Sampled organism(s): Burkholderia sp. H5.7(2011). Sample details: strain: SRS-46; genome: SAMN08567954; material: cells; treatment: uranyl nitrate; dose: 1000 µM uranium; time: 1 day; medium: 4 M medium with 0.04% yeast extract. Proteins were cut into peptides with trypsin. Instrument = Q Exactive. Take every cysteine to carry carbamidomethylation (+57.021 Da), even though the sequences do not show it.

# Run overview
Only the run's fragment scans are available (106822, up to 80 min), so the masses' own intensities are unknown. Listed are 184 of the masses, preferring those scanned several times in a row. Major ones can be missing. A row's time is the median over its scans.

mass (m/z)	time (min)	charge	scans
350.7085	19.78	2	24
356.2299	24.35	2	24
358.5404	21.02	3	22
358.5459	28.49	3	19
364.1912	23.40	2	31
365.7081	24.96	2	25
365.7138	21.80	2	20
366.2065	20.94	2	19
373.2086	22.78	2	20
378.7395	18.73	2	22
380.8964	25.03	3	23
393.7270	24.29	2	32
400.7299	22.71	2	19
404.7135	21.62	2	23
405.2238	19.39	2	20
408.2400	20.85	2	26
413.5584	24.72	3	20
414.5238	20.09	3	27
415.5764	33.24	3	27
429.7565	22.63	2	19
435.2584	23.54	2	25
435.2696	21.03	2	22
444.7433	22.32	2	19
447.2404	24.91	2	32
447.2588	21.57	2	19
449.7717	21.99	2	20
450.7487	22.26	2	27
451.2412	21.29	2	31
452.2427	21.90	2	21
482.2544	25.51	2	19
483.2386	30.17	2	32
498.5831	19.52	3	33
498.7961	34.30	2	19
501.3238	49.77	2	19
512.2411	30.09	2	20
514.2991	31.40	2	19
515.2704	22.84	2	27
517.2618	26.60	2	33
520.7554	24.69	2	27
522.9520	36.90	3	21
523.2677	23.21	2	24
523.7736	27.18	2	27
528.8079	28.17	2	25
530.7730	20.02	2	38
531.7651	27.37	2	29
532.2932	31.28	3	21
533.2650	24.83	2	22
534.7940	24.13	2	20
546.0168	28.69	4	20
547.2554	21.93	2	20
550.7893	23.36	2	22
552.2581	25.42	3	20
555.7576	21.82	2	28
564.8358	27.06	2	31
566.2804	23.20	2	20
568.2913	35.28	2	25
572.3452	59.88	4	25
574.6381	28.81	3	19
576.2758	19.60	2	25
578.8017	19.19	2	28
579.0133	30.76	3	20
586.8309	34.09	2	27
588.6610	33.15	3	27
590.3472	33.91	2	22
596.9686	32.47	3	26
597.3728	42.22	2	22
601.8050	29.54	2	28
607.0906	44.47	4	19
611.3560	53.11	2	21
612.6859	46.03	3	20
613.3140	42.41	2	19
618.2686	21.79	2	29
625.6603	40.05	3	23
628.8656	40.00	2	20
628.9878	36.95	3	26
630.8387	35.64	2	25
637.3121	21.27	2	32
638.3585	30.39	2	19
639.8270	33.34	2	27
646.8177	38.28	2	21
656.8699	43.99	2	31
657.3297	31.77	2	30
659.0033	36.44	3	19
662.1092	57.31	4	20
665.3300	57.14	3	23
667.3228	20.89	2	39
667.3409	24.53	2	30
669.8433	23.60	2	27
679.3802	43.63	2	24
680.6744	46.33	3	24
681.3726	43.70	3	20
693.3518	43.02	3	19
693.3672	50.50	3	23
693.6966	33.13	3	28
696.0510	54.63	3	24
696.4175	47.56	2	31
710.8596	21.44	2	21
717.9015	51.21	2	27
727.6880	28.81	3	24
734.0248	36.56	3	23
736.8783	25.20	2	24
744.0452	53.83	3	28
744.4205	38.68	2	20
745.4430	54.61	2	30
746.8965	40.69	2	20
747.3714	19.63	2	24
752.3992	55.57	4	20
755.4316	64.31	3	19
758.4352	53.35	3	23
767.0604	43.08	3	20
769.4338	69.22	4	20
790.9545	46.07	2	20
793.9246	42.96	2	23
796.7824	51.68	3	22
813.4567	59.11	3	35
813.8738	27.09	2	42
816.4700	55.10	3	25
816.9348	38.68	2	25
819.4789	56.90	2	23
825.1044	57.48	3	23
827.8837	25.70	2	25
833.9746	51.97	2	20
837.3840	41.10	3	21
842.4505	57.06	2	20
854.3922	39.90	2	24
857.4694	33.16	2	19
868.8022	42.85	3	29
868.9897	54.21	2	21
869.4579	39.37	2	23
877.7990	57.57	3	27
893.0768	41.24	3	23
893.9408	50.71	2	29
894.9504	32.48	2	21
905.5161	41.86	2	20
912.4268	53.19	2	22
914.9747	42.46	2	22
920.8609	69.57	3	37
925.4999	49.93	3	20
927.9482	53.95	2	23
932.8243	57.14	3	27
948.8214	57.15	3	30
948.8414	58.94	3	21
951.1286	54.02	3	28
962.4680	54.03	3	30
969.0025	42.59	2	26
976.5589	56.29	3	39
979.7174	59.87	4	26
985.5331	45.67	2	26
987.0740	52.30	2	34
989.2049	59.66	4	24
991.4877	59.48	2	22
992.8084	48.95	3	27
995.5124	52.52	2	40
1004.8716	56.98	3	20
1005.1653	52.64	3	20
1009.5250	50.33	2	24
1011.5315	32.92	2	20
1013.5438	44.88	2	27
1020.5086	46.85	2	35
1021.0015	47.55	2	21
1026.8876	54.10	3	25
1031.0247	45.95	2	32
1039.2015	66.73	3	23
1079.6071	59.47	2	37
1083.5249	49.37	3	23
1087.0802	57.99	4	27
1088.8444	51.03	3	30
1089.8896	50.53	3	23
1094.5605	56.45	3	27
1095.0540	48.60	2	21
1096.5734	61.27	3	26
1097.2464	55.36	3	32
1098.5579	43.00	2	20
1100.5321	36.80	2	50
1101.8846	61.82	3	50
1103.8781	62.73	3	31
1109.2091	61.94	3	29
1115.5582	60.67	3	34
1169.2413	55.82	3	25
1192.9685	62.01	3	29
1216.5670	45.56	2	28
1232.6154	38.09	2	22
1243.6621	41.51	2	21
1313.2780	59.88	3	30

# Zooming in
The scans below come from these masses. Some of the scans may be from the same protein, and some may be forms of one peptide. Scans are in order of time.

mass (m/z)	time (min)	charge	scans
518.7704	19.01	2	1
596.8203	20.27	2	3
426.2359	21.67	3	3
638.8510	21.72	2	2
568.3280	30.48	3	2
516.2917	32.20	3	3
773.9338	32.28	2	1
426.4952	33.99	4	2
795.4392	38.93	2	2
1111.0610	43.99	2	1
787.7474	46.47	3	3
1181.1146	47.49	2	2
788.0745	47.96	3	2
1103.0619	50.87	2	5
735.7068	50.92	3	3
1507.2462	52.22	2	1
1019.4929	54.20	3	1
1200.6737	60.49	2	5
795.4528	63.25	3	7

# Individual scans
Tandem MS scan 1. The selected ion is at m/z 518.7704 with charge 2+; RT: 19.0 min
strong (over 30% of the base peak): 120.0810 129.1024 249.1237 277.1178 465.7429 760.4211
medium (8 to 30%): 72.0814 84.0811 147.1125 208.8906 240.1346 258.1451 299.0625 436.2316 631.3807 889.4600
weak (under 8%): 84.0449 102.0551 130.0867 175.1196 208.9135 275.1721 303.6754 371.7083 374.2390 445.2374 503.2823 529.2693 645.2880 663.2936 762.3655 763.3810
Fragment ions: {"147.1125": "y(1) +K", "275.1721": "y(2) +Q", "374.2390": "y(3) +V", "503.2823": "y(4) +E", "631.3807": "y(5) +K", "760.4211": "y(6) +E", "889.4600": "y(7) +E", "445.2374": "y(7)^2", "277.1178": "b(2) +FE", "663.2936": "b(5) +EKE", "762.3655": "b(6) +V", "129.1024": "y(1)-H2O", "130.0867": "y(1)-NH3", "258.1451": "y(2)-NH3", "371.7083": "y(6)-H2O^2", "436.2316": "y(7)-H2O^2", "645.2880": "b(5)-H2O", "249.1237": "a(2)", "72.0814": "immonium V", "84.0449": "immonium E-H2O", "84.0811": "immonium K-NH3", "102.0551": "immonium E", "120.0810": "immonium F"}
Best candidate: FEEKEVQK
Conf.: 99%
Competing matches: none

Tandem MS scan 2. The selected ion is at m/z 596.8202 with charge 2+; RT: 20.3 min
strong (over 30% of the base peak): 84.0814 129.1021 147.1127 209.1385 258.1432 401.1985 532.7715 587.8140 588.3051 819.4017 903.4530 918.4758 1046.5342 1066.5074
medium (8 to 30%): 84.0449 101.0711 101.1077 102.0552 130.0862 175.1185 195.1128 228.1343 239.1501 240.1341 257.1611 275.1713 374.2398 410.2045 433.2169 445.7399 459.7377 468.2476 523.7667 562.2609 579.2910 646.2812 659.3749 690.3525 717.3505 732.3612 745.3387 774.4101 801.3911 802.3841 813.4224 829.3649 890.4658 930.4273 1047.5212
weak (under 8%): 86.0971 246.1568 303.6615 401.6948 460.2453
Compared with scan 1, the neutral mass is about 156.10 Da heavier. Recurring here: that scan's y(1), y(2) and y(3). Moved by the same mass: scan 1's b(2) to 433.2169 (b(3) here), b(5) to 819.4017 (b(6) here), b(6) to 918.4758 (b(7) here).
Fragment ions: {"147.1127": "y(1) +K", "275.1713": "y(2) +Q", "374.2398": "y(3) +V", "433.2169": "b(3) +RFE", "562.2609": "b(4) +E", "690.3525": "b(5) +K", "819.4017": "b(6) +E", "410.2045": "b(6)^2", "918.4758": "b(7) +V", "459.7377": "b(7)^2", "1046.5342": "b(8) +Q", "523.7667": "b(8)^2", "129.1021": "y(1)-H2O", "130.0862": "y(1)-NH3", "257.1611": "y(2)-H2O", "258.1432": "y(2)-NH3", "801.3911": "b(6)-H2O", "802.3841": "b(6)-NH3", "401.1985": "b(6)-H2O^2", "401.6948": "b(6)-NH3^2", "587.8140": "parent-H2O^2", "588.3051": "parent-NH3^2", "228.1343": "internal-VQ", "84.0449": "immonium E-H2O", "84.0814": "immonium K-NH3", "101.0711": "immonium Q", "101.1077": "immonium K", "102.0552": "immonium E"}
Best candidate: RFEEKEVQK
Conf.: 99%
Competing matches: none

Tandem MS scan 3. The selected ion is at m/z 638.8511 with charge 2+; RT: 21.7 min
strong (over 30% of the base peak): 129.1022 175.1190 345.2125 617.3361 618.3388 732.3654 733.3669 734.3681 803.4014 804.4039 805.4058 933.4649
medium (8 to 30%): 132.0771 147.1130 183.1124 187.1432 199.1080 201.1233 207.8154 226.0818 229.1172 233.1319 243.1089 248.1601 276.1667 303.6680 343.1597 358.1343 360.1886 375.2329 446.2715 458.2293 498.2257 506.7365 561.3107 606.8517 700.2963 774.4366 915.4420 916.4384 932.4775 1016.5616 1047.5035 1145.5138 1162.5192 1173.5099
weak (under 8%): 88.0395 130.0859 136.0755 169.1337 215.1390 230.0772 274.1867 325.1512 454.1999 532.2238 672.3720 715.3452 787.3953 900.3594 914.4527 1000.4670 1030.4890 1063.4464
Fragment ions: {"147.1130": "y(1) +K", "248.1601": "y(2) +T", "345.2125": "y(3) +P", "774.4366": "y(7)", "1016.5616": "y(9) +NK", "932.4775": "b(8)", "129.1022": "y(1)-H2O", "130.0859": "y(1)-NH3", "458.2293": "b(8)-NH3^2", "233.1319": "a(2)", "606.8517": "parent-CH4SO^2"}
Best candidate: M(+15.99)INKNTTIPTK
Conf.: 99%
Competing matches: none

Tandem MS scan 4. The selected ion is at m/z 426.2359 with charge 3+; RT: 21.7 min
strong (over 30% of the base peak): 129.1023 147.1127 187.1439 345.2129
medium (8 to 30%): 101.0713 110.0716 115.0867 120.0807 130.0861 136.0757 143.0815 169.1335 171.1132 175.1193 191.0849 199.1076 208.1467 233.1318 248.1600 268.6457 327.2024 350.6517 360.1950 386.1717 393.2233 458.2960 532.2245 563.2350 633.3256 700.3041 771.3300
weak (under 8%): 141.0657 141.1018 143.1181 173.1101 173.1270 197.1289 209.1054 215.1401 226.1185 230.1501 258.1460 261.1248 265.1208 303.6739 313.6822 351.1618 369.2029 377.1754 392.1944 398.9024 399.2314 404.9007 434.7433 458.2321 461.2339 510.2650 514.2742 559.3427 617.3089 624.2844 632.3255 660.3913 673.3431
The same neutral mass as scan 3, in a different charge state and at about the same time. Recurring here: that scan's y(1), y(2) and y(3).
Fragment ions: {"147.1127": "y(1) +K", "248.1600": "y(2) +T", "345.2129": "y(3) +P", "173.1101": "y(3)^2", "458.2960": "y(4) +I", "559.3427": "y(5) +T", "660.3913": "y(6) +T", "261.1248": "b(2) +M(+15.99)I", "617.3089": "b(5) +NKN", "129.1023": "y(1)-H2O", "130.0861": "y(1)-NH3", "230.1501": "y(2)-H2O", "327.2024": "y(3)-H2O", "197.1289": "b(2)-CH4SO", "458.2321": "b(8)-NH3^2", "233.1318": "a(2)", "404.9007": "parent-CH4SO^3"}
Best candidate: M(+15.99)INKNTTIPTK
Conf.: 99%
Competing matches: none

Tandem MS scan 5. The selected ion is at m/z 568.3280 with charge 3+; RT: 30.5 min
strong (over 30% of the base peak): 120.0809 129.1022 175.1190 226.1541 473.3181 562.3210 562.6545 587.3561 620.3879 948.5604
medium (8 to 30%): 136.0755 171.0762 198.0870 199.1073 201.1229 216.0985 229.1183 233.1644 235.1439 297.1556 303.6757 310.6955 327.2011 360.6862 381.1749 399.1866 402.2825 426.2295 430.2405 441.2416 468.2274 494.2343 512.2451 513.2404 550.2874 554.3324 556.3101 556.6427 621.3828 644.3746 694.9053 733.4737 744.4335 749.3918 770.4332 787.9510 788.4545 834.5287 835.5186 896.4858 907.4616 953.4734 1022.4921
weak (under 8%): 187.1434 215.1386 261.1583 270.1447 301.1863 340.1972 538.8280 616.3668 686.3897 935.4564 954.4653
Fragment ions: {"175.1190": "y(1) +R", "402.2825": "y(3) +VK", "473.3181": "y(4) +A", "620.3879": "y(5) +F", "310.6955": "y(5)^2", "733.4737": "y(6) +L", "834.5287": "y(7) +T", "948.5604": "y(8) +N", "538.8280": "y(9)^2 +K", "587.3561": "y(10)^2 +P", "644.3746": "y(11)^2 +N", "694.9053": "y(12)^2 +T", "744.4335": "y(13)^2 +V", "787.9510": "y(14)^2 +S", "216.0985": "b(2) +QS", "686.3897": "y(12)-NH3^2", "198.0870": "b(2)-H2O", "297.1556": "b(3)-H2O", "399.1866": "b(4)-NH3", "512.2451": "b(5)-H2O", "513.2404": "b(5)-NH3", "426.2295": "b(8)-H2O^2", "953.4734": "b(9)-NH3", "562.3210": "parent-H2O^3", "562.6545": "parent-NH3^3", "187.1434": "internal-TL-CO", "201.1229": "internal-VT", "215.1386": "internal-TL", "226.1541": "internal-PK", "233.1644": "internal-LF-CO", "261.1583": "internal-LF", "340.1972": "internal-NPK", "441.2416": "internal-TNPK", "554.3324": "internal-PKNTL", "120.0809": "immonium F", "788.4545": "y(14)^2 isotope"}
Best candidate: QSVTNPKNTLFAVKR
Conf.: 99%
Competing matches: none

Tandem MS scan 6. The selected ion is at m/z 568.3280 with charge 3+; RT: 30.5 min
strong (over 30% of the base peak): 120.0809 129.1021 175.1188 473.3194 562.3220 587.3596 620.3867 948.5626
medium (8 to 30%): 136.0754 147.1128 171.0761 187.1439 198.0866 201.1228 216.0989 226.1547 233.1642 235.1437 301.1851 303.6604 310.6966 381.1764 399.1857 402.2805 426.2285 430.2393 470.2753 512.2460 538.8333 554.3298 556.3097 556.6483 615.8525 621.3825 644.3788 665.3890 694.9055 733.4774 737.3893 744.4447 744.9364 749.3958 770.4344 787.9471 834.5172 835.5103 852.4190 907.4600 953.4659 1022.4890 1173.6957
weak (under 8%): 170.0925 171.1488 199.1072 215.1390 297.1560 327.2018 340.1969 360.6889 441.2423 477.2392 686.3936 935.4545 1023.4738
Same precursor as scan 5 and at about the same time. Shared peaks include scan 5's y(7), y(8), y(9)^2, y(10)^2, y(11)^2, y(12)^2, y(13)^2 and y(14)^2.
Fragment ions: {"175.1188": "y(1) +R", "402.2805": "y(3) +VK", "473.3194": "y(4) +A", "620.3867": "y(5) +F", "310.6966": "y(5)^2", "733.4774": "y(6) +L", "834.5172": "y(7) +T", "948.5626": "y(8) +N", "538.8333": "y(9)^2 +K", "1173.6957": "y(10) +P", "587.3596": "y(10)^2", "644.3788": "y(11)^2 +N", "694.9055": "y(12)^2 +T", "744.4447": "y(13)^2 +V", "787.9471": "y(14)^2 +S", "216.0989": "b(2) +QS", "686.3936": "y(12)-NH3^2", "198.0866": "b(2)-H2O", "297.1560": "b(3)-H2O", "399.1857": "b(4)-NH3", "512.2460": "b(5)-H2O", "737.3893": "b(7)-H2O", "852.4190": "b(8)-NH3", "426.2285": "b(8)-H2O^2", "953.4659": "b(9)-NH3", "477.2392": "b(9)-NH3^2", "562.3220": "parent-H2O^3", "187.1439": "internal-TL-CO", "201.1228": "internal-VT", "215.1390": "internal-TL", "226.1547": "internal-PK", "340.1969": "internal-NPK", "441.2423": "internal-TNPK", "554.3298": "internal-PKNTL", "120.0809": "immonium F"}
Best candidate: QSVTNPKNTLFAVKR
Conf.: 99%
Competing matches: none

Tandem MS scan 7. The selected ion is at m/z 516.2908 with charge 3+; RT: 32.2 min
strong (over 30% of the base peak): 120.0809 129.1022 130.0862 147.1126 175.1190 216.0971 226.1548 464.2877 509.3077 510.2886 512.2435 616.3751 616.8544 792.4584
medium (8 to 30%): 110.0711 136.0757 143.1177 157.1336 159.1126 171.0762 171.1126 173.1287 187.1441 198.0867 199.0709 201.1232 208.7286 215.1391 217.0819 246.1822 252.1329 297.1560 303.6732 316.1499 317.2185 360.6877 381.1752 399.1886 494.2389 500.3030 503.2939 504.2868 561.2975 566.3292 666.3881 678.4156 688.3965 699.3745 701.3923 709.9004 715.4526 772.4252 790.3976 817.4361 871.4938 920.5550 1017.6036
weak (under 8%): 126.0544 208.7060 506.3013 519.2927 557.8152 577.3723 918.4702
Relative to scan 5, the neutral mass is about 156.11 Da lighter. The peaks in common include scan 5's b(2). Moved by the same mass, divided by the ion's charge: scan 5's y(5) to 464.2877 (y(4) here), y(6) to 577.3723 (y(5) here), y(7) to 678.4156 (y(6) here), y(8) to 792.4584 (y(7) here), y(10)^2 to 509.3077 (y(9)^2 here).
Fragment ions: {"147.1126": "y(1) +K", "246.1822": "y(2) +V", "317.2185": "y(3) +A", "159.1126": "y(3)^2", "464.2877": "y(4) +F", "577.3723": "y(5) +L", "678.4156": "y(6) +T", "792.4584": "y(7) +N", "920.5550": "y(8) +K", "1017.6036": "y(9) +P", "509.3077": "y(9)^2", "566.3292": "y(10)^2 +N", "616.8544": "y(11)^2 +T", "666.3881": "y(12)^2 +V", "709.9004": "y(13)^2 +S", "216.0971": "b(2) +QS", "129.1022": "y(1)-H2O", "130.0862": "y(1)-NH3", "500.3030": "y(9)-H2O^2", "557.8152": "y(10)-NH3^2", "701.3923": "y(13)-NH3^2", "198.0867": "b(2)-H2O", "199.0709": "b(2)-NH3", "297.1560": "b(3)-H2O", "399.1886": "b(4)-NH3", "512.2435": "b(5)-H2O", "510.2886": "parent-H2O^3", "143.1177": "internal-AV-CO", "171.1126": "internal-AV", "173.1287": "internal-VT-CO", "187.1441": "internal-TL-CO", "201.1232": "internal-VT", "215.1391": "internal-TL", "226.1548": "internal-PK", "120.0809": "immonium F"}
Best candidate: QSVTNPKNTLFAVK
Conf.: 99%
Competing matches: none

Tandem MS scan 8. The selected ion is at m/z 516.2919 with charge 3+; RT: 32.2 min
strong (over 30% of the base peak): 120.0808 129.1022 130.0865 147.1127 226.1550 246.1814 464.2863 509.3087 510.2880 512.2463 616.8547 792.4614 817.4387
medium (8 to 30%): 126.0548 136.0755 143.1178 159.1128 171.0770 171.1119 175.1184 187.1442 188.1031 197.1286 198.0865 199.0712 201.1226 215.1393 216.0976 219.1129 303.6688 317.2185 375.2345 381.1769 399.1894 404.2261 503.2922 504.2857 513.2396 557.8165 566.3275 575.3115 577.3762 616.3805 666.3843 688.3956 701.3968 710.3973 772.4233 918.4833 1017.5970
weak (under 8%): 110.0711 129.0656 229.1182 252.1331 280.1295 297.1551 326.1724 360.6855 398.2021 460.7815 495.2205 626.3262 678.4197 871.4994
The same precursor as scan 7 and at about the same time. The peaks in common include that scan's y(4), y(5), y(6), y(7), y(9)^2, y(10)^2, y(11)^2 and y(12)^2.
Fragment ions: {"147.1127": "y(1) +K", "246.1814": "y(2) +V", "317.2185": "y(3) +A", "159.1128": "y(3)^2", "464.2863": "y(4) +F", "577.3762": "y(5) +L", "678.4197": "y(6) +T", "792.4614": "y(7) +N", "460.7815": "y(8)^2 +K", "509.3087": "y(9)^2 +P", "566.3275": "y(10)^2 +N", "616.8547": "y(11)^2 +T", "666.3843": "y(12)^2 +V", "216.0976": "b(2) +QS", "129.1022": "y(1)-H2O", "130.0865": "y(1)-NH3", "557.8165": "y(10)-NH3^2", "701.3968": "y(13)-NH3^2", "198.0865": "b(2)-H2O", "199.0712": "b(2)-NH3", "297.1551": "b(3)-H2O", "398.2021": "b(4)-H2O", "399.1894": "b(4)-NH3", "512.2463": "b(5)-H2O", "188.1031": "a(2)", "510.2880": "parent-H2O^3", "143.1178": "internal-AV-CO", "171.1119": "internal-AV", "187.1442": "internal-TL-CO", "197.1286": "internal-TL-H2O", "201.1226": "internal-VT", "215.1393": "internal-TL", "219.1129": "internal-FA", "226.1550": "internal-PK", "120.0808": "immonium F"}
Best candidate: QSVTNPKNTLFAVK
Conf.: 99%
Competing matches: none

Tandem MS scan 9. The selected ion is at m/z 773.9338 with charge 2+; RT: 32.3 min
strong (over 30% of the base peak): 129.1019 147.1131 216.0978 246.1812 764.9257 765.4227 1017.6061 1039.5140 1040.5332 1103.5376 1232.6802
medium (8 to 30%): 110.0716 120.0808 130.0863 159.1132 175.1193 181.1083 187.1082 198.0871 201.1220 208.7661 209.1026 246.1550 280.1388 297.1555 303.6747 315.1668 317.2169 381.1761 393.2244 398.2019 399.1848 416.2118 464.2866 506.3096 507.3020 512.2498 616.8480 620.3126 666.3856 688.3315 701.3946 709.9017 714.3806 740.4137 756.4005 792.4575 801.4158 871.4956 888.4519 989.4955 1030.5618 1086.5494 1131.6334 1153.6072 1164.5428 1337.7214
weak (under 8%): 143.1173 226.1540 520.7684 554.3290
Same neutral mass as scan 8, at another charge and at about the same time. The peaks in common include scan 8's b(2), y(1), y(2), y(3), y(4), y(7), y(11)^2 and y(12)^2.
Fragment ions: {"147.1131": "y(1) +K", "246.1812": "y(2) +V", "317.2169": "y(3) +A", "464.2866": "y(4) +F", "792.4575": "y(7) +NTL", "1017.6061": "y(9) +PK", "1131.6334": "y(10) +N", "1232.6802": "y(11) +T", "616.8480": "y(11)^2", "666.3856": "y(12)^2 +V", "709.9017": "y(13)^2 +S", "216.0978": "b(2) +QS", "315.1668": "b(3) +V", "416.2118": "b(4) +T", "129.1019": "y(1)-H2O", "130.0863": "y(1)-NH3", "701.3946": "y(13)-NH3^2", "198.0871": "b(2)-H2O", "297.1555": "b(3)-H2O", "398.2019": "b(4)-H2O", "399.1848": "b(4)-NH3", "512.2498": "b(5)-H2O", "764.9257": "parent-H2O^2", "765.4227": "parent-NH3^2", "159.1132": "internal-SV-CO", "187.1082": "internal-SV", "201.1220": "internal-VT", "226.1540": "internal-PK", "554.3290": "internal-PKNTL", "120.0808": "immonium F"}
Best candidate: QSVTNPKNTLFAVK
Conf.: 99%
Competing matches: none

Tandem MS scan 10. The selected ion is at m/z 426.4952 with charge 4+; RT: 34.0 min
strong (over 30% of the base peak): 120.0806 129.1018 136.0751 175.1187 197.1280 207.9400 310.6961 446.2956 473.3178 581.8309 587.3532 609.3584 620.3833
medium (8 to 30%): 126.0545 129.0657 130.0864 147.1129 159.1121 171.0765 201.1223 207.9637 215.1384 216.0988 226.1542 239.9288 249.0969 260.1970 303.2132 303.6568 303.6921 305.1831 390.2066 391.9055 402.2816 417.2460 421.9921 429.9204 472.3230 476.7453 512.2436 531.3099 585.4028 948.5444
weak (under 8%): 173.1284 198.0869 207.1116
Same neutral mass as scan 5, at another charge, but 4 min later. The peaks in common include scan 5's b(2), y(1), y(3), y(4), y(5), y(5)^2, y(8) and y(10)^2.
Fragment ions: {"175.1187": "y(1) +R", "303.2132": "y(2) +K", "402.2816": "y(3) +V", "473.3178": "y(4) +A", "620.3833": "y(5) +F", "310.6961": "y(5)^2", "948.5444": "y(8) +NTL", "587.3532": "y(10)^2 +PK", "391.9055": "y(10)^3", "429.9204": "y(11)^3 +N", "216.0988": "b(2) +QS", "198.0869": "b(2)-H2O", "512.2436": "b(5)-H2O", "476.7453": "b(9)-H2O^2", "421.9921": "parent-H2O^4", "173.1284": "internal-VT-CO", "197.1280": "internal-TL-H2O", "201.1223": "internal-VT", "215.1384": "internal-TL", "226.1542": "internal-PK", "120.0806": "immonium F"}
Best candidate: QSVTNPKNTLFAVKR
Conf.: 99%
Competing matches: none

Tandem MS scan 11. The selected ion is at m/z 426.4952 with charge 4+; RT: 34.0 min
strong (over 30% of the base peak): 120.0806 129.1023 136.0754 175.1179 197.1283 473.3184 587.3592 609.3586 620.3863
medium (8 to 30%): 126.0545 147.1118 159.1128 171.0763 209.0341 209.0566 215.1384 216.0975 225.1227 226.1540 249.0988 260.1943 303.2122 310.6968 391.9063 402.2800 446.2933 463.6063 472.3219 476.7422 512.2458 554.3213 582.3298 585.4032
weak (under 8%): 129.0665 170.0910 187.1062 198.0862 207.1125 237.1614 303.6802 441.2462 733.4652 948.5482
Same precursor as scan 10 and at about the same time. Shared peaks include that scan's y(2), y(3), y(4), y(5), y(5)^2, y(8), y(10)^2 and y(10)^3.
Fragment ions: {"175.1179": "y(1) +R", "303.2122": "y(2) +K", "402.2800": "y(3) +V", "473.3184": "y(4) +A", "237.1614": "y(4)^2", "620.3863": "y(5) +F", "310.6968": "y(5)^2", "733.4652": "y(6) +L", "948.5482": "y(8) +NT", "587.3592": "y(10)^2 +PK", "391.9063": "y(10)^3", "463.6063": "y(12)^3 +TN", "216.0975": "b(2) +QS", "198.0862": "b(2)-H2O", "512.2458": "b(5)-H2O", "476.7422": "b(9)-H2O^2", "159.1128": "internal-SV-CO", "187.1062": "internal-SV", "197.1283": "internal-TL-H2O", "215.1384": "internal-TL", "226.1540": "internal-PK", "441.2462": "internal-TNPK", "120.0806": "immonium F"}
Best candidate: QSVTNPKNTLFAVKR
Conf.: 99%
Competing matches: none

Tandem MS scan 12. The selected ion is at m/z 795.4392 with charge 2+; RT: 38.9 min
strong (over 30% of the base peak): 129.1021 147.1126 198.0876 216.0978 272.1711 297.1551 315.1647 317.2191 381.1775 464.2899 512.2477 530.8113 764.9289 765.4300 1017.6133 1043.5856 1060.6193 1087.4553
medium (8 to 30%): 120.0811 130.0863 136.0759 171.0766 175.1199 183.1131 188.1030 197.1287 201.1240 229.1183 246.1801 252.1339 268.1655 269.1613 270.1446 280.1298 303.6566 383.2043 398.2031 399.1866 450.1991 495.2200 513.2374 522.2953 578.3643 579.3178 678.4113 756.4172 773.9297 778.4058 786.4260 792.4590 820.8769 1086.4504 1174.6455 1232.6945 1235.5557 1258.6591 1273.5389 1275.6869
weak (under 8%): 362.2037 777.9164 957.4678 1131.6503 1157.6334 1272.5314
Relative to scan 8, this peptide measures about 43.01 Da heavier. Shared peaks include that scan's b(2), y(1), y(2), y(3), y(4), y(6) and y(7). Shifted by that mass, divided by the ion's charge: scan 8's y(9)^2 to 530.8113.
Fragment ions: {"147.1126": "y(1) +K", "246.1801": "y(2) +V", "317.2191": "y(3) +A", "464.2899": "y(4) +F", "678.4113": "y(6) +TL", "792.4590": "y(7) +N", "1060.6193": "y(9) +PK(+43.01)", "530.8113": "y(9)^2", "1174.6455": "y(10) +N", "1275.6869": "y(11) +T", "216.0978": "b(2) +QS", "315.1647": "b(3) +V", "129.1021": "y(1)-H2O", "130.0863": "y(1)-NH3", "1043.5856": "y(9)-NH3", "522.2953": "y(9)-NH3^2", "1157.6334": "y(10)-NH3", "579.3178": "y(10)-NH3^2", "1258.6591": "y(11)-NH3", "198.0876": "b(2)-H2O", "297.1551": "b(3)-H2O", "398.2031": "b(4)-H2O", "399.1866": "b(4)-NH3", "512.2477": "b(5)-H2O", "513.2374": "b(5)-NH3", "188.1030": "a(2)", "786.4260": "parent-H2O^2", "183.1131": "internal-VT-H2O", "201.1240": "internal-VT", "269.1613": "internal-PK(+43.01)", "362.2037": "internal-TLF", "383.2043": "internal-NPK(+43.01)", "120.0811": "immonium F"}
Best candidate: QSVTNPK(+43.01)NTLFAVK
Conf.: 90%
Competing matches: none

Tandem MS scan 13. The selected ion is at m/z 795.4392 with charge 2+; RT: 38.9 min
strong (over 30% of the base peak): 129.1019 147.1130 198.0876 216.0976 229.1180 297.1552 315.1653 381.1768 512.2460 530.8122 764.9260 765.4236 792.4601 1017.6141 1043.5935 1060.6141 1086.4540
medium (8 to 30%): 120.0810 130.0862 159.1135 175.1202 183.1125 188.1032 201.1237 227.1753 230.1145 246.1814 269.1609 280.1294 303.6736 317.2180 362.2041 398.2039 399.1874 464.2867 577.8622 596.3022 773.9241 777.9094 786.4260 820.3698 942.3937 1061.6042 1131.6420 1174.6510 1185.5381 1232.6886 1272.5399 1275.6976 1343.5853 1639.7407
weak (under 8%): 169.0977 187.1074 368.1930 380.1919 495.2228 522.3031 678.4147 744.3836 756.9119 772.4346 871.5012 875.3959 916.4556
The same precursor as scan 12 and at about the same time. The peaks in common include scan 12's y(3), y(4), y(6), y(7), y(9), y(9)^2, y(10) and y(11).
Fragment ions: {"147.1130": "y(1) +K", "246.1814": "y(2) +V", "317.2180": "y(3) +A", "464.2867": "y(4) +F", "678.4147": "y(6) +TL", "792.4601": "y(7) +N", "1060.6141": "y(9) +PK(+43.01)", "530.8122": "y(9)^2", "1174.6510": "y(10) +N", "1275.6976": "y(11) +T", "216.0976": "b(2) +QS", "315.1653": "b(3) +V", "129.1019": "y(1)-H2O", "130.0862": "y(1)-NH3", "1043.5935": "y(9)-NH3", "522.3031": "y(9)-NH3^2", "198.0876": "b(2)-H2O", "297.1552": "b(3)-H2O", "398.2039": "b(4)-H2O", "399.1874": "b(4)-NH3", "512.2460": "b(5)-H2O", "188.1032": "a(2)", "786.4260": "parent-H2O^2", "159.1135": "internal-SV-CO", "169.0977": "internal-SV-H2O", "183.1125": "internal-VT-H2O", "187.1074": "internal-SV", "201.1237": "internal-VT", "269.1609": "internal-PK(+43.01)", "362.2041": "internal-TLF", "120.0810": "immonium F"}
Best candidate: QSVTNPK(+43.01)NTLFAVK
Conf.: 90%
Competing matches: none

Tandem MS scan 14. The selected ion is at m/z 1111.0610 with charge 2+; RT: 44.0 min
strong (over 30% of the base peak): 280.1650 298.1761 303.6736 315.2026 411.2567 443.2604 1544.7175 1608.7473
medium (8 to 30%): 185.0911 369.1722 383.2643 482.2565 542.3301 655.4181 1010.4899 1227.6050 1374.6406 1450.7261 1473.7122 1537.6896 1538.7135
Fragment ions: {"315.2026": "y(3) +PAK", "443.2604": "y(5) +GA", "542.3301": "y(6) +V", "655.4181": "y(7) +L", "1227.6050": "y(12)", "1374.6406": "y(13) +M(+15.99)", "1537.6896": "y(14) +Y", "1608.7473": "y(15) +A", "298.1761": "y(3)-NH3", "1473.7122": "y(14)-CH4SO", "185.0911": "b(2)-H2O", "369.1722": "b(4)-H2O", "482.2565": "b(5)-H2O", "411.2567": "internal-PSII"}
Best candidate: TTPSIIAYM(+15.99)DDNEVLVGAPAK
Conf.: 90%
Competing matches: none

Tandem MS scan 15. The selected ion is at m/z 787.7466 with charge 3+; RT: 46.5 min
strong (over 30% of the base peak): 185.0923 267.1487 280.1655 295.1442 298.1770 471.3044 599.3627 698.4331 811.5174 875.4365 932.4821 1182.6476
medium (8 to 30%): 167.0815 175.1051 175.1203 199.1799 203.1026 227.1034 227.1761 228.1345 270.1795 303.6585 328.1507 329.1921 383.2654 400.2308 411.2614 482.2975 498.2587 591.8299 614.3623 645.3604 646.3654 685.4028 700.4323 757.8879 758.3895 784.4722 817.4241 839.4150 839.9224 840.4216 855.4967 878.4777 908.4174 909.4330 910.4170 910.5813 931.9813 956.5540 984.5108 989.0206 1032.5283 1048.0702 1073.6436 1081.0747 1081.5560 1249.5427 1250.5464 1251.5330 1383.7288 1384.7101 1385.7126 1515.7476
Fragment ions: {"175.1203": "y(1) +R", "471.3044": "y(4) +PAK", "599.3627": "y(6) +GA", "698.4331": "y(7) +V", "811.5174": "y(8) +L", "910.5813": "y(9) +V", "1383.7288": "y(13)", "757.8879": "y(14)^2 +M", "839.4150": "y(15)^2 +Y", "203.1026": "b(2) +TT", "185.0923": "b(2)-H2O", "175.1051": "a(2)", "228.1345": "internal-VGA", "270.1795": "internal-LVG", "280.1655": "internal-PSI-H2O", "298.1770": "internal-PSI", "411.2614": "internal-PSII", "482.2975": "internal-PSIIA", "645.3604": "internal-PSIIAY", "758.3895": "y(14)^2 isotope", "839.9224": "y(15)^2 isotope", "840.4216": "y(15)^2 2nd isotope"}
Best candidate: TTPSIIAYMDDNEVLVGAPAKR
Conf.: 90%
Competing matches: none

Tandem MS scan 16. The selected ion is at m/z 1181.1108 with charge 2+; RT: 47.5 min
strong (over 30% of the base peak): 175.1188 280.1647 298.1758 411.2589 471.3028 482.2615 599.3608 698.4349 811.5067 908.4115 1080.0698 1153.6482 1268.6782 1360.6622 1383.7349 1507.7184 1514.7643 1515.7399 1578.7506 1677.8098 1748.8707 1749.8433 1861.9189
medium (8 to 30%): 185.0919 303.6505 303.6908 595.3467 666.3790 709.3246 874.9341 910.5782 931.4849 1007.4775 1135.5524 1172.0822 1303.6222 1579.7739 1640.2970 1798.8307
Same neutral mass as scan 15, in a different charge state. The peaks in common include scan 15's y(1), y(4), y(6), y(7), y(8), y(9) and y(13).
Fragment ions: {"175.1188": "y(1) +R", "471.3028": "y(4) +PAK", "599.3608": "y(6) +GA", "698.4349": "y(7) +V", "811.5067": "y(8) +L", "910.5782": "y(9) +V", "1153.6482": "y(11) +NE", "1268.6782": "y(12) +D", "1383.7349": "y(13) +D", "1514.7643": "y(14) +M", "1677.8098": "y(15) +Y", "1748.8707": "y(16) +A", "874.9341": "y(16)^2", "1861.9189": "y(17) +I", "931.4849": "y(17)^2", "1080.0698": "y(20)^2 +PSI", "185.0919": "b(2)-H2O", "482.2615": "b(5)-H2O", "595.3467": "b(6)-H2O", "666.3790": "b(7)-H2O", "1172.0822": "parent-H2O^2", "280.1647": "internal-PSI-H2O", "298.1758": "internal-PSI", "411.2589": "internal-PSII"}
Best candidate: TTPSIIAYMDDNEVLVGAPAKR
Conf.: 99%
Competing matches: none

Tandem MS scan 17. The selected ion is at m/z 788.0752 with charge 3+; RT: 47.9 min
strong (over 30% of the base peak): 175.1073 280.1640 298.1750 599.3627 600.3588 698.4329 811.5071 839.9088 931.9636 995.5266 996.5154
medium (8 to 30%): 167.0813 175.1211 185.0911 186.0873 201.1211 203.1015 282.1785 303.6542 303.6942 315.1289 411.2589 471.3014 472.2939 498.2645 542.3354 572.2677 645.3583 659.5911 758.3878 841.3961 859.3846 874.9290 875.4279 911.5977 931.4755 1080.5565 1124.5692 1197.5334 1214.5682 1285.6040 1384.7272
Relative to scan 15, this peptide measures about 0.99 Da heavier. Recurring here: that scan's b(2), y(1), y(4), y(6), y(7) and y(8). Moved by the same mass, divided by the ion's charge: that scan's y(13) to 1384.7272, y(14)^2 to 758.3878, y(15)^2 to 839.9088.
Fragment ions: {"175.1211": "y(1) +R", "471.3014": "y(4) +PAK", "542.3354": "y(5) +A", "599.3627": "y(6) +G", "698.4329": "y(7) +V", "811.5071": "y(8) +L", "1384.7272": "y(13)", "758.3878": "y(14)^2 +M", "839.9088": "y(15)^2 +Y", "875.4279": "y(16)^2 +A", "931.9636": "y(17)^2 +I", "1080.5565": "y(20)^2 +PSI", "203.1015": "b(2) +TT", "185.0911": "b(2)-H2O", "175.1073": "a(2)", "280.1640": "internal-PSI-H2O", "298.1750": "internal-PSI", "411.2589": "internal-PSII", "645.3583": "internal-PSIIAY"}
Best candidate: TTPSIIAYMDDN(+0.98)EVLVGAPAKR
Conf.: 90%
Competing matches: none

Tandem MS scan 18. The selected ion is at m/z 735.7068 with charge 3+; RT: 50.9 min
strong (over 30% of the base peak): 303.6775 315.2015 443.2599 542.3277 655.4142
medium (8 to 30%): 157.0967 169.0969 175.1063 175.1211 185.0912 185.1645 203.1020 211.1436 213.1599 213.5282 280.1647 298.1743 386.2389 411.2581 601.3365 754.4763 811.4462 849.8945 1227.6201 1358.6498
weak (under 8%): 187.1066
Against scan 14, this peptide measures about 16.01 Da lighter. Shared peaks include scan 14's y(3), y(5), y(6), y(7) and y(12). Moved by the same mass: scan 14's y(13) to 1358.6498.
Fragment ions: {"315.2015": "y(3) +PAK", "386.2389": "y(4) +A", "443.2599": "y(5) +G", "542.3277": "y(6) +V", "655.4142": "y(7) +L", "754.4763": "y(8) +V", "1227.6201": "y(12)", "1358.6498": "y(13) +M", "203.1020": "b(2) +TT", "298.1743": "y(3)-NH3", "185.0912": "b(2)-H2O", "175.1063": "a(2)", "157.0967": "internal-VG", "169.0969": "internal-AP", "185.1645": "internal-VL-CO", "213.1599": "internal-VL", "411.2581": "internal-PSII"}
Best candidate: TTPSIIAYMDDNEVLVGAPAK
Conf.: 90%
Competing matches: none

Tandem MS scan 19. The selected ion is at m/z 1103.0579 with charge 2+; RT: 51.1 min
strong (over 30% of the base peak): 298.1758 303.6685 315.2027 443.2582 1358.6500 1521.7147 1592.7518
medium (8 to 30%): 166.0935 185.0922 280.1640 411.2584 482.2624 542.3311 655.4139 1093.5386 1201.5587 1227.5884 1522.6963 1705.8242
Same neutral mass as scan 18, in a different charge state and at about the same time. The peaks in common include scan 18's y(3), y(5), y(6), y(7) and y(13).
Fragment ions: {"315.2027": "y(3) +PAK", "443.2582": "y(5) +GA", "542.3311": "y(6) +V", "655.4139": "y(7) +L", "1358.6500": "y(13)", "1521.7147": "y(14) +Y", "1592.7518": "y(15) +A", "1705.8242": "y(16) +I", "1093.5386": "b(10)", "298.1758": "y(3)-NH3", "185.0922": "b(2)-H2O", "482.2624": "b(5)-H2O", "411.2584": "internal-PSII"}
Best candidate: TTPSIIAYMDDNEVLVGAPAK
Conf.: 90%
Competing matches: none

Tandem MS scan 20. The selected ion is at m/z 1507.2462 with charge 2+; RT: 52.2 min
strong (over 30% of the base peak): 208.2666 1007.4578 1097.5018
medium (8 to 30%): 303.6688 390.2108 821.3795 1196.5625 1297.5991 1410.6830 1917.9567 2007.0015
Fragment ions: {"390.2108": "y(3) +SQR", "1097.5018": "y(9)", "1196.5625": "y(10) +V", "1297.5991": "y(11) +T", "1410.6830": "y(12) +I", "2007.0015": "y(18)", "1007.4578": "b(9)"}
Best candidate: KTAEDYLGEPVTEAVITVPAYFNDSQR
Conf.: 60%
Competing matches: none

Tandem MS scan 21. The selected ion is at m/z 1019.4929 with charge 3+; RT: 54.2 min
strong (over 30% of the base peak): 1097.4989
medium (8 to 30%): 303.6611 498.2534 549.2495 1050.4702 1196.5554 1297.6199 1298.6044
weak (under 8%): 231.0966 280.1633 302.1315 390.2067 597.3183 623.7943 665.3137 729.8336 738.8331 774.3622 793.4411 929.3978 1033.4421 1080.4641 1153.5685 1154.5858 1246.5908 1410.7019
Fragment ions: {"390.2067": "y(3) +SQR", "929.3978": "y(7)", "1097.4989": "y(9) +PA", "549.2495": "y(9)^2", "1196.5554": "y(10) +V", "1297.6199": "y(11) +T", "1410.7019": "y(12) +I", "1153.5685": "y(21)^2", "1050.4702": "b(9)", "1246.5908": "b(11) +PV", "623.7943": "b(11)^2", "738.8331": "b(13)^2 +TE", "774.3622": "b(14)^2 +A", "1080.4641": "y(9)-NH3", "1033.4421": "b(9)-NH3", "665.3137": "b(12)-H2O^2", "729.8336": "b(13)-H2O^2", "231.0966": "internal-TE", "302.1315": "internal-TAE", "498.2534": "internal-PVTEA", "597.3183": "internal-PVTEAV"}
Best candidate: (+43.01)-KTAEDYLGEPVTEAVITVPAYFNDSQR
Conf.: 25%
Competing matches: K(+43.01)TAEDYLGEPVTEAVITVPAYFNDSQR [10%]
Positional isomers that this scan does not fully resolve.

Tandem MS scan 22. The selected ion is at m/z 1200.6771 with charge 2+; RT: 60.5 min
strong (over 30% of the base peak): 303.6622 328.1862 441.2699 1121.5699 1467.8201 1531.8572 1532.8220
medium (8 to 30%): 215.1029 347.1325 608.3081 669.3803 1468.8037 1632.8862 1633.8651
Fragment ions: {"608.3081": "y(6)", "1632.8862": "y(16)", "215.1029": "b(2) +DV", "328.1862": "b(3) +L", "441.2699": "b(4) +L", "669.3803": "b(6) +LD"}
Best candidate: DVLLLDVTPLSLGIETLGGVM(+15.99)TK
Conf.: 90%
Competing matches: none

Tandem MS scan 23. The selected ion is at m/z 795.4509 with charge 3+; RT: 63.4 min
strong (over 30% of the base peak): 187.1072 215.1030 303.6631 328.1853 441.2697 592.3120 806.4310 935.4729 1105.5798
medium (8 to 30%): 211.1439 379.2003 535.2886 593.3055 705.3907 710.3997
Relative to scan 22, this peptide measures about 16.01 Da lighter. Shared peaks include scan 22's b(2), b(3) and b(4). Shifted by that mass: scan 22's y(6) to 592.3120.
Fragment ions: {"379.2003": "y(3) +MTK", "535.2886": "y(5) +GV", "592.3120": "y(6) +G", "705.3907": "y(7) +L", "806.4310": "y(8) +T", "935.4729": "y(9) +E", "1105.5798": "y(11) +GI", "215.1030": "b(2) +DV", "328.1853": "b(3) +L", "441.2697": "b(4) +L", "187.1072": "a(2)", "211.1439": "internal-PL"}
Best candidate: DVLLLDVTPLSLGIETLGGVMTK
Conf.: 90%
Competing matches: none

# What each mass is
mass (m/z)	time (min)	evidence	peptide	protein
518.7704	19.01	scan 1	FEEKEVQK	dnaK
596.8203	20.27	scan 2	RFEEKEVQK	dnaK
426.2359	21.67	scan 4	M(+15.99)INKNTTIPTK	a variant or close relative of dnaK
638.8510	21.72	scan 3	M(+15.99)INKNTTIPTK	a variant or close relative of dnaK
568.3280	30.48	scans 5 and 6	QSVTNPKNTLFAVKR	dnaK
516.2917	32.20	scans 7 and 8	QSVTNPKNTLFAVK	dnaK
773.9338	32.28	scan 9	QSVTNPKNTLFAVK	dnaK
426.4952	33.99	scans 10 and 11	QSVTNPKNTLFAVKR	dnaK
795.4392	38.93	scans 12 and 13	QSVTNPK(+43.01)NTLFAVK	dnaK
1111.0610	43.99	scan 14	TTPSIIAYM(+15.99)DDNEVLVGAPAK	dnaK
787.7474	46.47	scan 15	TTPSIIAYMDDNEVLVGAPAKR	dnaK
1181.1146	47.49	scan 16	TTPSIIAYMDDNEVLVGAPAKR	dnaK
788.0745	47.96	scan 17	TTPSIIAYMDDN(+0.98)EVLVGAPAKR	dnaK
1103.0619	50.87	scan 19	TTPSIIAYMDDNEVLVGAPAK	dnaK
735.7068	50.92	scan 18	TTPSIIAYMDDNEVLVGAPAK	dnaK
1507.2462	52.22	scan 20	KTAEDYLGEPVTEAVITVPAYFNDSQR (uncertain)	dnaK, if the peptide is right
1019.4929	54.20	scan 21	(+43.01)-KTAEDYLGEPVTEAVITVPAYFNDSQR (only a guess)	dnaK, if the peptide is right
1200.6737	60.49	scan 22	DVLLLDVTPLSLGIETLGGVM(+15.99)TK	a variant or close relative of dnaK
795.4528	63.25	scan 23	DVLLLDVTPLSLGIETLGGVMTK	a variant or close relative of dnaK

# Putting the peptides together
- Scans 1, 2, 3, 4, 5, 6, 7, 8, 9, 10, 11, 12, 13, 14, 15, 16, 17, 18, 19, 22 and 23: 8 peptides of Chaperone protein DnaK (dnaK, P42373, Burkholderia cepacia) or of its close relatives. Scans 20 and 21 may belong here too.